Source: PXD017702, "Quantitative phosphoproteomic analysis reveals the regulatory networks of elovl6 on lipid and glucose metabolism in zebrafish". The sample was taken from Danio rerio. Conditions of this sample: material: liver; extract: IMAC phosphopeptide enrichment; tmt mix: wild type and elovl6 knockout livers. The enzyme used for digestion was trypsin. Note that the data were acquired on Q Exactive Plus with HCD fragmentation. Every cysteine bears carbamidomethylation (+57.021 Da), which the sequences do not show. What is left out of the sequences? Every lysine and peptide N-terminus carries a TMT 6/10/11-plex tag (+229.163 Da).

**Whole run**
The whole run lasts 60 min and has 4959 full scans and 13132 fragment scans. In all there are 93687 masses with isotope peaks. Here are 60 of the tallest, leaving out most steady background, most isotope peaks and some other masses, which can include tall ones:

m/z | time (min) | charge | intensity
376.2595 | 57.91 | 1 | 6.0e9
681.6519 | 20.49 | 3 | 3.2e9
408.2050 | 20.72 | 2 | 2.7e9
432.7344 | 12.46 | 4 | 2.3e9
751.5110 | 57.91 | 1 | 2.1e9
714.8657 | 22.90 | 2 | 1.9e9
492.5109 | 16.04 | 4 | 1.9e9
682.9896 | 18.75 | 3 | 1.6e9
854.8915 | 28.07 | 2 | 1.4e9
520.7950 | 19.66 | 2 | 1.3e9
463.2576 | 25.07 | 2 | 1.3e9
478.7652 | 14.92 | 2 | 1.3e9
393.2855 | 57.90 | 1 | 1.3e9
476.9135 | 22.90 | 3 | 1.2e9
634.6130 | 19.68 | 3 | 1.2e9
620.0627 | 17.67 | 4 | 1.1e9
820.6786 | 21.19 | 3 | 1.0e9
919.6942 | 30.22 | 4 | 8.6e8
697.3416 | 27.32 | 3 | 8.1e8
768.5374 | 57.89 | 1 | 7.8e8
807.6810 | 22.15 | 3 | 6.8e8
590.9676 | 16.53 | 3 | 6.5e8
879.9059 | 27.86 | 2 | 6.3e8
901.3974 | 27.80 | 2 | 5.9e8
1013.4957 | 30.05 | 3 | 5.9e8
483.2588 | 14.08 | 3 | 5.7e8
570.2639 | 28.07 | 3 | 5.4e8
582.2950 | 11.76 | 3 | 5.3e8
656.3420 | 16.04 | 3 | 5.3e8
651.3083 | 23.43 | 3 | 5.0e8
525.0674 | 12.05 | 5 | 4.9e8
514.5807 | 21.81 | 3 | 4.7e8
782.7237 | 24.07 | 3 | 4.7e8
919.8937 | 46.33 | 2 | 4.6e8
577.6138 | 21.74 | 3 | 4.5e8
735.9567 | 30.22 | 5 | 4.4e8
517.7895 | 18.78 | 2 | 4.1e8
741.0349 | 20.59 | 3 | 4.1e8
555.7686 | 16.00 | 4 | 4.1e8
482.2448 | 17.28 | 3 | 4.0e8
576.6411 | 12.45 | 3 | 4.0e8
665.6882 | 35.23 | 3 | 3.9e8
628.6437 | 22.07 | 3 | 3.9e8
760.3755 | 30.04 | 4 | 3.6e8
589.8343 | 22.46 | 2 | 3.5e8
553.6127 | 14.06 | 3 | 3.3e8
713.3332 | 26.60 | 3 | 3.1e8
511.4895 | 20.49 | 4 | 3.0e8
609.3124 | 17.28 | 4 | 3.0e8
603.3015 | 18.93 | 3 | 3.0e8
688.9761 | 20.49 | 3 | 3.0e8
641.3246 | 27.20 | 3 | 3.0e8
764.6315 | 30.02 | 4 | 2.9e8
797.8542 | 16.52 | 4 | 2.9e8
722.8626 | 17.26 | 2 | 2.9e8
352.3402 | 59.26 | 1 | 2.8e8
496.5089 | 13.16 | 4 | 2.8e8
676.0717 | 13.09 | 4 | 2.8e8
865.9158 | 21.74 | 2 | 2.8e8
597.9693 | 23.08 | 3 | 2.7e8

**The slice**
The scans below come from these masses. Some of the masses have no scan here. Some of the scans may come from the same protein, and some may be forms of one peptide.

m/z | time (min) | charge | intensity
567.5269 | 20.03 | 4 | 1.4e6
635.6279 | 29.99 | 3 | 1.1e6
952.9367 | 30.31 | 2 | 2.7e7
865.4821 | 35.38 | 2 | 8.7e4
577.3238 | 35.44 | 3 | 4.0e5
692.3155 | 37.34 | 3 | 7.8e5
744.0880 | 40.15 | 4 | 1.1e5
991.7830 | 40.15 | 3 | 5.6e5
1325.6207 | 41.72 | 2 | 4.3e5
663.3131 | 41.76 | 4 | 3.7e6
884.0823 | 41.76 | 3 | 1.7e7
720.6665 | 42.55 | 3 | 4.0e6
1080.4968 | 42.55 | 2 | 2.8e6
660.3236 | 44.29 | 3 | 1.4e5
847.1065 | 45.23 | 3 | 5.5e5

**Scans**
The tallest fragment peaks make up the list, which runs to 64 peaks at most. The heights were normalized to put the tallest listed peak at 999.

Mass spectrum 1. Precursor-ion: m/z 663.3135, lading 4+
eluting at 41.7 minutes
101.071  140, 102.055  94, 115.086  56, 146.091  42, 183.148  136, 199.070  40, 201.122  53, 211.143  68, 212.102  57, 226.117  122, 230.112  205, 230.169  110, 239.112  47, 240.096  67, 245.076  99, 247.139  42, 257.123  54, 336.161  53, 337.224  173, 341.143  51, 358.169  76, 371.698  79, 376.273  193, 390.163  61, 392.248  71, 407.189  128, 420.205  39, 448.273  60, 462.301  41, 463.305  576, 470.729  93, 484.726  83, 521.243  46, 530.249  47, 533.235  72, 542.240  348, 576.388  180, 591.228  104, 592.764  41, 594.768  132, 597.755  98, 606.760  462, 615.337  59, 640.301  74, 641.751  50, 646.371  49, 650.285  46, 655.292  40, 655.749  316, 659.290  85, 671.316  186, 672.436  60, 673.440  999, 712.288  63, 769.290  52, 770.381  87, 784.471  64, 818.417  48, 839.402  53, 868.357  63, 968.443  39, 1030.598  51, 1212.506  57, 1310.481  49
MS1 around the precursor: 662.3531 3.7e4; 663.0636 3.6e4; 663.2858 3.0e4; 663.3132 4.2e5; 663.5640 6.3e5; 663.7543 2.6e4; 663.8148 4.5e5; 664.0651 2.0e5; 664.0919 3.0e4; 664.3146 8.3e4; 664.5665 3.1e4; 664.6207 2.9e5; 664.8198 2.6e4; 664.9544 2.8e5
Fragment annotation: y1 +K (376.273), y2 +S (463.305), y3 +L (576.388), y4 +P (673.440), y4++ (337.224), y7 +TQQ (1030.598), b5 (769.290), b6 +V (868.357), y5-NH3 (784.471), y5-H2O++ (392.248), b5-H3PO4 (671.316), b6-H3PO4 (770.381), b10-H3PO4 (1310.481), internal-TQQ (358.169), imm Q (101.071), imm E (102.055), whole tag (230.169)
Candidates, best first:
1. GAES(ph)DVS(ph)EDELVTQQPLSK [high]
From: Zinc finger CCCH domain-containing protein 13 isoform X1 (zc3h13, A0AC58J6R4)

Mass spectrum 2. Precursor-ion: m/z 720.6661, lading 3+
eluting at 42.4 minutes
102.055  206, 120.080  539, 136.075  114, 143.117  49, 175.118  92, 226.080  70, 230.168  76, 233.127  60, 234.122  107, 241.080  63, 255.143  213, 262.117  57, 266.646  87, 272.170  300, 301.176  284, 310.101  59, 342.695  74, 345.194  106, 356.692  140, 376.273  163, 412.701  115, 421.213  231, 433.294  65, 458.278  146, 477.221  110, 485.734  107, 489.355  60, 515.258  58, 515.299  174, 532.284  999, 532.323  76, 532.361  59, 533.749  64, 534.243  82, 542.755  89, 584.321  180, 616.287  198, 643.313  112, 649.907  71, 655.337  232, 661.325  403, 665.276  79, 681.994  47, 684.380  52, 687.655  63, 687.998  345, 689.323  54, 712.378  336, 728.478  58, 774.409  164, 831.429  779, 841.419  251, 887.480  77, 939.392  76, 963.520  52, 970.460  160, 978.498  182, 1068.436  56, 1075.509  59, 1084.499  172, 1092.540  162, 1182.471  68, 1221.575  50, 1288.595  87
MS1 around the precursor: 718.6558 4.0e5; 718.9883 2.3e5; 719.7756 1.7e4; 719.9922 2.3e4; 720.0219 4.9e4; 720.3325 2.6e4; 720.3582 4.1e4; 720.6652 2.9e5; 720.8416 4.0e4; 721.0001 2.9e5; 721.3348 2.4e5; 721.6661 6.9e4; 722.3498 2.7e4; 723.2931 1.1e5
Fragment annotation: y1 +R (175.118), y2 +P (272.170), y4 +PY (532.284), y4++ (266.646), y5 +E (661.325), y6 +I (774.409), y7 +G (831.429), y8 +F (978.498), y9 +N (1092.540), y10 +E (1221.575), b1 +D (345.194), b2 +L (458.278), b3 +G (515.299), b6 +S(ph)QE (939.392), b7 +E (1068.436), b8 +N (1182.471), y2-NH3 (255.143), y4-NH3 (515.258), y5-H2O (643.313), y9-NH3 (1075.509), b4-H3PO4 (584.321), b5-H3PO4 (712.378), b6-H3PO4 (841.419), b7-H3PO4 (970.460), b8-H3PO4 (1084.499), b10-H3PO4 (1288.595), precursor-H3PO4+++ (687.998), internal-NF-CO (234.122), internal-NF (262.117), imm E (102.055), imm F (120.080), imm Y (136.075), whole tag (230.168)
Candidates, best first:
1. DLGS(ph)QEENFGIEPYPR [very high]
From: Sulfhydryl oxidase (qsox1, B0UXN0)

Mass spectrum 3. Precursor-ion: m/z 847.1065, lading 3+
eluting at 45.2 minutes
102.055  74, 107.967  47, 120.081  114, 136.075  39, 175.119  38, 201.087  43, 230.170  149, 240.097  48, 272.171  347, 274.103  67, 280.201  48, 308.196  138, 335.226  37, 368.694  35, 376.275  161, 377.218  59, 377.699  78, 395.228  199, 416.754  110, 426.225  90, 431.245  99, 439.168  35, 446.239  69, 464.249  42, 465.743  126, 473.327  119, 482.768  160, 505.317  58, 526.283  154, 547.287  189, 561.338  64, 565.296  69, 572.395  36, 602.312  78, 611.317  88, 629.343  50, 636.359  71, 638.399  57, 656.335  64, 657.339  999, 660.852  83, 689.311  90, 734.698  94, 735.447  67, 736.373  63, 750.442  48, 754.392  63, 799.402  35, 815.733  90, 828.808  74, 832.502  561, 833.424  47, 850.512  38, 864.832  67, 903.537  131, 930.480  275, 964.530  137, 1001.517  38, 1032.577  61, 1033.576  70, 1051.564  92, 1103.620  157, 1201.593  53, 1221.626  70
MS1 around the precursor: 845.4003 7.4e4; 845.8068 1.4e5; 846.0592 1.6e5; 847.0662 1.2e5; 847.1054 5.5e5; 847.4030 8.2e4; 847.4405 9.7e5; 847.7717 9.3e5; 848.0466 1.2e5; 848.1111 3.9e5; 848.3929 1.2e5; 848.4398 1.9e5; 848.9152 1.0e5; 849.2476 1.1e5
Fragment annotation: y1 +R (175.119), y2 +P (272.171), y3 +S(ph) (439.168), y6 +ALL (736.373), y6++ (368.694), y7 +P (833.424), y8 +P (930.480), y8++ (465.743), y9 +A (1001.517), y11 +AE (1201.593), b2 +SN (431.245), b4 +PE (657.339), b5 +P (754.392), b7 +PI (964.530), b8 +S (1051.564), y6-H3PO4 (638.399), y7-H3PO4 (735.447), y8-H3PO4 (832.502), y8-H3PO4++ (416.754), y9-H3PO4 (903.537), y10-H3PO4 (1032.577), y11-H3PO4 (1103.620), b10-H2O (1221.626), a4 (629.343), internal-AE (201.087), internal-PPI (308.196), internal-PPIS (395.228), imm E (102.055), whole tag (230.170), y10-H3PO4 isotope (1033.576)
Candidates, best first:
1. SNPEPPISSTVAEAPPALLS(ph)PR [very high]
From: Zinc finger CCCH domain-containing protein 13 isoform X1 (zc3h13, A0AC58J6R4)

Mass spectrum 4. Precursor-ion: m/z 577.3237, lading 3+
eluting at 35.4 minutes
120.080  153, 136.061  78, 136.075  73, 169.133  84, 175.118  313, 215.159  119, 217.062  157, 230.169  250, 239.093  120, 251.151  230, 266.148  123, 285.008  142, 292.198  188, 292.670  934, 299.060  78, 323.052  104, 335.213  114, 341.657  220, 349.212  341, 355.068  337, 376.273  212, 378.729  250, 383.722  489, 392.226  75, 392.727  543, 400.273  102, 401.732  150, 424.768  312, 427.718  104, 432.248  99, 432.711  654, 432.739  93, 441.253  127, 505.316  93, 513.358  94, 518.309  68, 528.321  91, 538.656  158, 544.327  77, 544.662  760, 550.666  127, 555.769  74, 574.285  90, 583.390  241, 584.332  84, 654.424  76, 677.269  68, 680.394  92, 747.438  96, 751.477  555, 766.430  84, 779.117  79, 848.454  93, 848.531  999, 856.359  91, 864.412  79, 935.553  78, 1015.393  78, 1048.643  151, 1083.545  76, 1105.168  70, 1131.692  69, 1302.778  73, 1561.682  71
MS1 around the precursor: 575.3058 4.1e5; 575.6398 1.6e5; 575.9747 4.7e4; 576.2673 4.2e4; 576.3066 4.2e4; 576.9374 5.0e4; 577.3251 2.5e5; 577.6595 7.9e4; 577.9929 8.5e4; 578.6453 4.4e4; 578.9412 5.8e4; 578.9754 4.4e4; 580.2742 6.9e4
Fragment annotation: y1 +R (175.118), y5 (583.390), y5++ (292.198), y6 +A (654.424), y7 +P (751.477), y8 +P (848.531), y8++ (424.768), y9 +S (935.553), y10 +L (1048.643), b2++ +RD (251.151), b3++ +T(ph) (341.657), b8++ (574.285), b3-H3PO4 (584.332), b3-H3PO4++ (292.670), b4-H3PO4++ (349.212), b5-H2O (864.412), b5-H3PO4++ (392.727), b5-H2O++ (432.711), b6-H3PO4++ (441.253), precursor-H3PO4+++ (544.662), internal-PPA (266.148), whole tag (230.169)
Candidates, best first:
1. RDT(ph)LSPPAPVLVR [very high]
From: DENN domain-containing protein 4B (dennd4b, A0AB13A987)

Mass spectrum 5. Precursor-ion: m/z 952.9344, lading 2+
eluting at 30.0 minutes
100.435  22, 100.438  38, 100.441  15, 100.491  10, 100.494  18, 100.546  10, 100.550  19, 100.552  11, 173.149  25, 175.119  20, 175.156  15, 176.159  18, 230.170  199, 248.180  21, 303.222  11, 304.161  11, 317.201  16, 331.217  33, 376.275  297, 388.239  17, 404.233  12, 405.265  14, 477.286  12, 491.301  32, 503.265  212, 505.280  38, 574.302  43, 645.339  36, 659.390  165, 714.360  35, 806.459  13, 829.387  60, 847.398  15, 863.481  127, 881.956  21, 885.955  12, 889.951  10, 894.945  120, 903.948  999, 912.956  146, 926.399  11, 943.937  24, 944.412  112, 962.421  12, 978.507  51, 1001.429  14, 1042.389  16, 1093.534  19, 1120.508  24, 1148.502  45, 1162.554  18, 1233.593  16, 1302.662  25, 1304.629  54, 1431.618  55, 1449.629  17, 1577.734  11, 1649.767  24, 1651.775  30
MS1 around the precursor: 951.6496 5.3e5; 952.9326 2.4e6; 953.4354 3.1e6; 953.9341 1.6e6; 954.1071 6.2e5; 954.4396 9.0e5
Fragment annotation: y1 +K (376.275), y2 +D (491.301), y4 +PA (659.390), y5 +F (806.459), y6 +G (863.481), y7 +D (978.507), y8 +D (1093.534), b1 +T (331.217), b2 +G (388.239), b3 +D (503.265), b4 +A (574.302), b5 +A (645.339), b8 +S(ph)DD (1042.389), y9-H3PO4 (1162.554), y10-H3PO4 (1233.593), y11-H3PO4 (1304.629), b6-H3PO4 (714.360), b7-H3PO4 (829.387), b9-H3PO4 (1001.429), b10-H3PO4 (1148.502), b13-H3PO4 (1431.618), a1 (303.222), precursor-H3PO4++ (903.948), precursor-H2O++ (943.937), whole tag (230.170)
Candidates, best first:
1. TGDAAS(ph)DDGFPADK [very high]
From: Protein HEXIM1 (hexim1, A5D8S8)

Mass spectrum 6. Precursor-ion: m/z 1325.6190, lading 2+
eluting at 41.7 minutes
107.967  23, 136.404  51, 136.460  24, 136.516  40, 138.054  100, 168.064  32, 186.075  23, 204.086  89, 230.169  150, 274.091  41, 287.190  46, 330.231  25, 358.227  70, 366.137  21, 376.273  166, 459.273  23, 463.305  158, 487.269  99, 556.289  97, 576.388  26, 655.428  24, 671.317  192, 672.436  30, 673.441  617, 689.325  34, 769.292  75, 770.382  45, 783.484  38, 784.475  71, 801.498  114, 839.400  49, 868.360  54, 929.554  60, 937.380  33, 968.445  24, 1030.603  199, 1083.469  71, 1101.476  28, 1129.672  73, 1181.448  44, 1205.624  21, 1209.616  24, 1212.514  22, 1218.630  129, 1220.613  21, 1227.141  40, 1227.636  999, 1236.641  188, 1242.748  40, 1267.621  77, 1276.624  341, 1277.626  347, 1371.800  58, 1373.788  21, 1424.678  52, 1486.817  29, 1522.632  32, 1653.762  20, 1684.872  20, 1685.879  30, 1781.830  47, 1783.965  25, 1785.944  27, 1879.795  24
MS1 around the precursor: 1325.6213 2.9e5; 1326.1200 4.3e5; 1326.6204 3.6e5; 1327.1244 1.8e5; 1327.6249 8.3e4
Same neutral mass as scan 1, in a different charge state and at about the same time. The peaks in common include scan 1's b5, b6, y1, y2, y3, y4 and y7.
Fragment annotation: y1 +K (376.273), y2 +S (463.305), y3 +L (576.388), y4 +P (673.441), y5 +Q (801.498), y6 +Q (929.554), y7 +T (1030.603), y8 +V (1129.672), y9 +L (1242.748), y10 +E (1371.800), y11 +D (1486.817), b1 +G (287.190), b2 +A (358.227), b3 +E (487.269), b5 +S(ph)D (769.292), b6 +V (868.360), y4-H2O (655.428), y5-H2O (783.484), y5-NH3 (784.475), y13-H3PO4 (1684.872), y14-H3PO4 (1783.965), b4-H3PO4 (556.289), b5-H3PO4 (671.317), b6-H3PO4 (770.382), b7-H3PO4 (937.380), b9-H3PO4 (1181.448), b12-H3PO4 (1522.632), b15-H3PO4 (1879.795), a2 (330.231), a3 (459.273), precursor-H3PO4++ (1276.624), whole tag (230.169), y13-H3PO4 isotope (1685.879)
Candidates, best first:
1. GAES(ph)DVS(ph)EDELVTQQPLSK [very high]
From: Zinc finger CCCH domain-containing protein 13 isoform X1 (zc3h13, A0AC58J6R4)

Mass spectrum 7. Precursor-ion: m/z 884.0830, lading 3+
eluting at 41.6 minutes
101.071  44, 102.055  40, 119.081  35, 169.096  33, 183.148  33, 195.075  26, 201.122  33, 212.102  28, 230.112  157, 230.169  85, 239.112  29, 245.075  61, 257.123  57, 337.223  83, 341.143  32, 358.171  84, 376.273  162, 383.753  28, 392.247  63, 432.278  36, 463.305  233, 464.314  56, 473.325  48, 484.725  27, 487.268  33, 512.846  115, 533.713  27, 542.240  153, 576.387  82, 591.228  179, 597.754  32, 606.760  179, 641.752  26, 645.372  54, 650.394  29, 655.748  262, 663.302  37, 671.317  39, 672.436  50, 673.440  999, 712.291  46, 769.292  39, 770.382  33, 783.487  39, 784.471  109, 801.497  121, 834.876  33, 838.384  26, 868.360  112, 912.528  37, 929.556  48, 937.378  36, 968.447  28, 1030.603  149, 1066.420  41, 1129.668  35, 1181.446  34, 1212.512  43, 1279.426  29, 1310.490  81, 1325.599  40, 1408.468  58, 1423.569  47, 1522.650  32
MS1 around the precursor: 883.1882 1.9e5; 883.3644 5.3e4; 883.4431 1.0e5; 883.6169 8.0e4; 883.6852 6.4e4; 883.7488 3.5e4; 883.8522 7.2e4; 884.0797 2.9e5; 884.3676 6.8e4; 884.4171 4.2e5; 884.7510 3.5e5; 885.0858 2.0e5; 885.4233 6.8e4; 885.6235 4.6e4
The same neutral mass as scan 1, in a different charge state and at about the same time. The peaks in common include that scan's b5, b6, y1, y2, y3, y4, y4++ and y7.
Fragment annotation: y1 +K (376.273), y2 +S (463.305), y3 +L (576.387), y4 +P (673.440), y4++ (337.223), y5 +Q (801.497), y6 +Q (929.556), y7 +T (1030.603), y8 +V (1129.668), b3 +GAE (487.268), b5 +S(ph)D (769.292), b6 +V (868.360), b9 +S(ph)ED (1279.426), b10 +E (1408.468), y5-H2O (783.487), y5-NH3 (784.471), y5-H2O++ (392.247), y6-NH3 (912.528), b5-H3PO4 (671.317), b6-H3PO4 (770.382), b7-H3PO4 (937.378), b8-H3PO4 (1066.420), b9-H3PO4 (1181.446), b10-H3PO4 (1310.490), b11-H3PO4 (1423.569), b12-H3PO4 (1522.650), internal-VT (201.122), internal-TQ-H2O (212.102), internal-TQ (230.112), internal-ED (245.075), internal-QQ (257.123), internal-TQQ (358.171), imm Q (101.071), imm E (102.055), whole tag (230.169)
Candidates, best first:
1. GAES(ph)DVS(ph)EDELVTQQPLSK [very high]
From: Zinc finger CCCH domain-containing protein 13 isoform X1 (zc3h13, A0AC58J6R4)

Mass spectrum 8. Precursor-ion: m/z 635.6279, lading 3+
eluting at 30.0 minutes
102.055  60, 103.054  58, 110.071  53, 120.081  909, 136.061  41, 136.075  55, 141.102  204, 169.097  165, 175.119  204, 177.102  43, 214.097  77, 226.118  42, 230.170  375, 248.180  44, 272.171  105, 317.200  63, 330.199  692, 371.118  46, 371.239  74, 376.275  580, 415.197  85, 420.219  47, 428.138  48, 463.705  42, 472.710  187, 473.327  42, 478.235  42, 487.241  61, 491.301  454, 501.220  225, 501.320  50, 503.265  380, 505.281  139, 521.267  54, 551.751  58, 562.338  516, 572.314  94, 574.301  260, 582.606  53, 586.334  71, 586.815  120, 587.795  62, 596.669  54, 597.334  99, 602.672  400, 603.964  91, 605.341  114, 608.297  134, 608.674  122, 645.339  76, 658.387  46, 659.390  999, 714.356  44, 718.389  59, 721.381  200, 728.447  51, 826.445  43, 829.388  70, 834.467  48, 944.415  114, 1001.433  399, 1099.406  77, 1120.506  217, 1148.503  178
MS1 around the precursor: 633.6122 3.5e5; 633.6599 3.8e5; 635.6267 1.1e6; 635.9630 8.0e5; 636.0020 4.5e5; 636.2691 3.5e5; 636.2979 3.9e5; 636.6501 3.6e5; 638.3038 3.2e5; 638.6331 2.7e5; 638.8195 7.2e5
Same neutral mass as scan 5, in a different charge state and at about the same time. Shared peaks include that scan's b3, b4, b5, y1, y2 and y4.
Fragment annotation: y1 +K (376.275), y2 +D (491.301), y3 +A (562.338), y4 +P (659.390), y4++ (330.199), b3 +TGD (503.265), b4 +A (574.301), b5 +A (645.339), b9 (1099.406), b6-H3PO4 (714.356), b7-H3PO4 (829.388), b8-H3PO4 (944.415), b9-H3PO4 (1001.433), b10-H3PO4 (1148.503), internal-PA-CO (141.102), internal-PA (169.097), imm F (120.081), whole tag (230.170)
Candidates, best first:
1. TGDAAS(ph)DDGFPADK [very high]
From: Protein HEXIM1 (hexim1, A5D8S8)

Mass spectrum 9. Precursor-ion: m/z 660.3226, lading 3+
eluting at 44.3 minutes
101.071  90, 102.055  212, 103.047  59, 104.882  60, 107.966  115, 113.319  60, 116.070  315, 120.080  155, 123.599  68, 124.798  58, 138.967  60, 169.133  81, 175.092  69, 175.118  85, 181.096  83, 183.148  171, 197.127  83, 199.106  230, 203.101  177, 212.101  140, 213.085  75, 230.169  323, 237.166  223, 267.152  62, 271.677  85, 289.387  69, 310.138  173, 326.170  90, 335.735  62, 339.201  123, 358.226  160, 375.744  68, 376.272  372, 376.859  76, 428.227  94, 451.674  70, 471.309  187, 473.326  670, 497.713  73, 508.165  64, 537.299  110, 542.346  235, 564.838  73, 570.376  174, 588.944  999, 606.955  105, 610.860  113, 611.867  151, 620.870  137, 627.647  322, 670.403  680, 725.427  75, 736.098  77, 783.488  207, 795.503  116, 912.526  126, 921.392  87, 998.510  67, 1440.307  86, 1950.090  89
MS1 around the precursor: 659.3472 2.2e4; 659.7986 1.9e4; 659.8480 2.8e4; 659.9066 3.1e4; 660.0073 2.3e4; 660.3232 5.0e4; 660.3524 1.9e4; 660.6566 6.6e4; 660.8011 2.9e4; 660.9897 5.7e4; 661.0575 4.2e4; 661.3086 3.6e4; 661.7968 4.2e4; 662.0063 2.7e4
Fragment annotation: y1 +P (116.070), b1 +Q (358.226), b2 +L (471.309), b3 +A (542.346), b4 +Q (670.403), b5 +L (783.488), b6 +E (912.526), y2-H2O (199.106), y5-H2O (537.299), internal-PLQ (339.201), imm Q (101.071), imm E (102.055), whole tag (230.169)
Candidates, best first:
1. QLAQLETEDS(ph)PLQTP [low]
2. QLAQLETEDSPLQT(ph)P [low]
3. QLAQLET(ph)EDSPLQTP [very low]
The fragments leave the site open.
From: Myotubularin-related protein 9 isoform X1 (mtmr9, A0AC58I423)

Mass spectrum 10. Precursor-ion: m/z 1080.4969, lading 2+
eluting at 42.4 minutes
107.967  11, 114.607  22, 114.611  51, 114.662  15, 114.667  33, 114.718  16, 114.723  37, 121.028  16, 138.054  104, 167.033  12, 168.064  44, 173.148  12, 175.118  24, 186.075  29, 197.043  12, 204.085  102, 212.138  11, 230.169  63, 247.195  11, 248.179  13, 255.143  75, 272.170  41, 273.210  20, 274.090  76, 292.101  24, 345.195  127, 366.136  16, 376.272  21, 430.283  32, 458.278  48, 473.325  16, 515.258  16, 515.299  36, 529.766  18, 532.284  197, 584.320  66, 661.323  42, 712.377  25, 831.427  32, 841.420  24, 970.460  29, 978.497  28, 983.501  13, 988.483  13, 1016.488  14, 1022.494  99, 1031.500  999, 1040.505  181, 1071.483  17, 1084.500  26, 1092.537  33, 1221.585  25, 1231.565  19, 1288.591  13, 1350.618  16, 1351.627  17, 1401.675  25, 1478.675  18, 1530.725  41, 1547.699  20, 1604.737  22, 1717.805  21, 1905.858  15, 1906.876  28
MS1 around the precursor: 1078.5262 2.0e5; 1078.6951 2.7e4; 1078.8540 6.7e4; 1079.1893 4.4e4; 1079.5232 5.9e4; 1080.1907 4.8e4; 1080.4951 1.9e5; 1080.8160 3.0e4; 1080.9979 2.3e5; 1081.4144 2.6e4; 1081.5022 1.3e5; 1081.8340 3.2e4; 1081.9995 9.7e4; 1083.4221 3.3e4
The same neutral mass as scan 2, at another charge and at about the same time. Recurring here: that scan's y1, y2, y4, y5, y7, y8, y9 and y10.
Fragment annotation: y1 +R (175.118), y2 +P (272.170), y4 +PY (532.284), y5 +E (661.323), y7 +GI (831.427), y8 +F (978.497), y9 +N (1092.537), y10 +E (1221.585), y11 +E (1350.618), y12 +Q (1478.675), b1 +D (345.195), b2 +L (458.278), b3 +G (515.299), y2-NH3 (255.143), y4-NH3 (515.258), y13-H3PO4 (1547.699), y14-H3PO4 (1604.737), y15-H3PO4 (1717.805), b4-H3PO4 (584.320), b5-H3PO4 (712.377), b6-H3PO4 (841.420), b7-H3PO4 (970.460), b8-H3PO4 (1084.500), b9-H3PO4 (1231.565), b10-H3PO4 (1288.591), b11-H3PO4 (1401.675), b12-H3PO4 (1530.725), a2 (430.283), precursor-H3PO4++ (1031.500), precursor-H2O++ (1071.483), whole tag (230.169), y11 isotope (1351.627)
Candidates, best first:
1. DLGS(ph)QEENFGIEPYPR [very high]
From: Sulfhydryl oxidase (qsox1, B0UXN0)

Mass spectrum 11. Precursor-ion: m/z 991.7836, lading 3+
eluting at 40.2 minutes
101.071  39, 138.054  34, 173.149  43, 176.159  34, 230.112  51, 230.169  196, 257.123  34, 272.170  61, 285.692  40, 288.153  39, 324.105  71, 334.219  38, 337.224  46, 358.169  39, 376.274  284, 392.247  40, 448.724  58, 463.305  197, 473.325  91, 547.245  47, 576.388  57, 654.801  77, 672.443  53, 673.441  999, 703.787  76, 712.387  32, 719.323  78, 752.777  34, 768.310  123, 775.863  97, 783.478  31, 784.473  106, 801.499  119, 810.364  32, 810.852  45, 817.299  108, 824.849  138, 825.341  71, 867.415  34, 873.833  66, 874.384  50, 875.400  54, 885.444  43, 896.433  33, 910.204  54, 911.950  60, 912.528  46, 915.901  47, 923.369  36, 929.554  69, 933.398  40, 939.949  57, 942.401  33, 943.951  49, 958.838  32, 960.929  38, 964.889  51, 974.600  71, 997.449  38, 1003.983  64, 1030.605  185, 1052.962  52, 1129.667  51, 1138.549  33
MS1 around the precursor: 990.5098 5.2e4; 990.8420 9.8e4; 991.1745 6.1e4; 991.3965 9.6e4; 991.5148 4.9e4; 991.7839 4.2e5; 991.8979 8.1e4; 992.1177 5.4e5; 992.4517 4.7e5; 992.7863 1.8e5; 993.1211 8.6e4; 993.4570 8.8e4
Compared with scan 7, this peptide measures about 323.10 Da heavier. The peaks in common include scan 7's y2, y3, y4, y4++, y5, y6, y7 and y8. Shifted by that mass: scan 7's b3 to 810.364 (b5 here).
Fragment annotation: y1 +K (376.274), y2 +S (463.305), y3 +L (576.388), y4 +P (673.441), y4++ (337.224), y5 +Q (801.499), y6 +Q (929.554), y7 +T (1030.605), y8 +V (1129.667), b5 (810.364), y5-NH3 (784.473), y5-H2O++ (392.247), y6-NH3 (912.528), b5-H3PO4 (712.387), b8-H3PO4++ (547.245), b11-H3PO4++ (752.777), b12-H3PO4++ (817.299), b13-H3PO4++ (873.833), b14-H3PO4++ (923.369), internal-TQ (230.112), internal-QQ (257.123), internal-TQQ (358.169), imm Q (101.071), whole tag (230.169)
Candidates, best first:
1. S(ph)RGAES(ph)DVS(ph)EDELVTQQPLSK [high]
From: Zinc finger CCCH domain-containing protein 13 isoform X1 (zc3h13, A0AC58J6R4)

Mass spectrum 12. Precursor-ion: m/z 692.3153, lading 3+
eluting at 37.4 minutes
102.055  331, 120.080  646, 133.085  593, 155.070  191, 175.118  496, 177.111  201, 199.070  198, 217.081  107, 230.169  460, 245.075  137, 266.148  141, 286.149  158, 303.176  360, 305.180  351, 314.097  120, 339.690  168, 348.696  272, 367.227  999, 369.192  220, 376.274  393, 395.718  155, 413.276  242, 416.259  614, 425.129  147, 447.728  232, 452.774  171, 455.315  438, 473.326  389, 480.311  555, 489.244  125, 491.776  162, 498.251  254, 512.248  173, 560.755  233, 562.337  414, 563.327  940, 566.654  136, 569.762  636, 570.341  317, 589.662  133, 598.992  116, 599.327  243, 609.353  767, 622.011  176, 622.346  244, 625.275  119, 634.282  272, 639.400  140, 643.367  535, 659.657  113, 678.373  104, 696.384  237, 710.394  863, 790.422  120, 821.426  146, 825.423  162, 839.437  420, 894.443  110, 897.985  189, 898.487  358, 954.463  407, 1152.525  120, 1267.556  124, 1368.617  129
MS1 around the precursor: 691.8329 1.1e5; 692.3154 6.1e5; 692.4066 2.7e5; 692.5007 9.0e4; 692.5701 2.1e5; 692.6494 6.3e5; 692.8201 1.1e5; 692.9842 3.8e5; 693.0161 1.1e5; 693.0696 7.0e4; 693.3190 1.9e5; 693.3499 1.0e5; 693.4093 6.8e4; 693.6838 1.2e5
Fragment annotation: y1 +R (175.118), y2 +Q (303.176), y3 +L (416.259), y4 +F (563.327), y5 +F (710.394), y6 +E (839.437), y7 +D (954.463), b1 +H (367.227), b2 +I (480.311), b3 +E (609.353), b3++ (305.180), b4 +S (696.384), b4++ (348.696), b5 +E (825.423), y2-NH3 (286.149), y6-H2O (821.426), y9-H3PO4 (1152.525), b4-H2O (678.373), b4-H2O++ (339.690), b6-H3PO4 (894.443), b6-H3PO4++ (447.728), b7-H3PO4++ (512.248), b8-H3PO4++ (569.762), b9-H3PO4 (1267.556), b9-H3PO4++ (634.282), precursor-H3PO4+++ (659.657), internal-ES-H2O (199.070), internal-ES (217.081), internal-ED (245.075), imm E (102.055), imm F (120.080), whole tag (230.169)
Candidates, best first:
1. HIESES(ph)EDEFFLQR [very high]
From: Prestin (slc26a5, Q7T2C4)

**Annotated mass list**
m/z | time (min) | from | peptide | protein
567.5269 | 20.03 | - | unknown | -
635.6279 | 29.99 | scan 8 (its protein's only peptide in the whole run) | TGDAAS(ph)DDGFPADK | hexim1 (rests on one peptide)
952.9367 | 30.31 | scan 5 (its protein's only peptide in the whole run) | TGDAAS(ph)DDGFPADK | hexim1 (rests on one peptide)
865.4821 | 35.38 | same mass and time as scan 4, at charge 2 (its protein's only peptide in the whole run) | RDT(ph)LSPPAPVLVR | dennd4b (rests on one peptide)
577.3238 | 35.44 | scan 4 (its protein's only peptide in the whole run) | RDT(ph)LSPPAPVLVR | dennd4b (rests on one peptide)
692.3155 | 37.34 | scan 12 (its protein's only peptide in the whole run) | HIESES(ph)EDEFFLQR | slc26a5 (rests on one peptide)
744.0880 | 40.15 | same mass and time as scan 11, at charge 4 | S(ph)RGAES(ph)DVS(ph)EDELVTQQPLSK | zc3h13
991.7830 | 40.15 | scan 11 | S(ph)RGAES(ph)DVS(ph)EDELVTQQPLSK | zc3h13
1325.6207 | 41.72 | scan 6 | GAES(ph)DVS(ph)EDELVTQQPLSK | zc3h13
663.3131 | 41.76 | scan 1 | GAES(ph)DVS(ph)EDELVTQQPLSK | zc3h13
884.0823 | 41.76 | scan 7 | GAES(ph)DVS(ph)EDELVTQQPLSK | zc3h13
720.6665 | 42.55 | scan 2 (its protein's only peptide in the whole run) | DLGS(ph)QEENFGIEPYPR | qsox1 (rests on one peptide)
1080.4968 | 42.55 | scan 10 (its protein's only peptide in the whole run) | DLGS(ph)QEENFGIEPYPR | qsox1 (rests on one peptide)
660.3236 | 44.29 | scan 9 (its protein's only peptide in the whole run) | QLAQLETEDS(ph)PLQTP (site uncertain) | mtmr9 (rests on one peptide)
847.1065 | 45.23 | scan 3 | SNPEPPISSTVAEAPPALLS(ph)PR | zc3h13

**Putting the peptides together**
- Scans 1, 3, 6, 7 and 11: 3 peptides of Zinc finger CCCH domain-containing protein 13 isoform X1 (zc3h13, A0AC58J6R4). These scans cover residues 1075-1096 and 1111-1131 of its 1760 residues.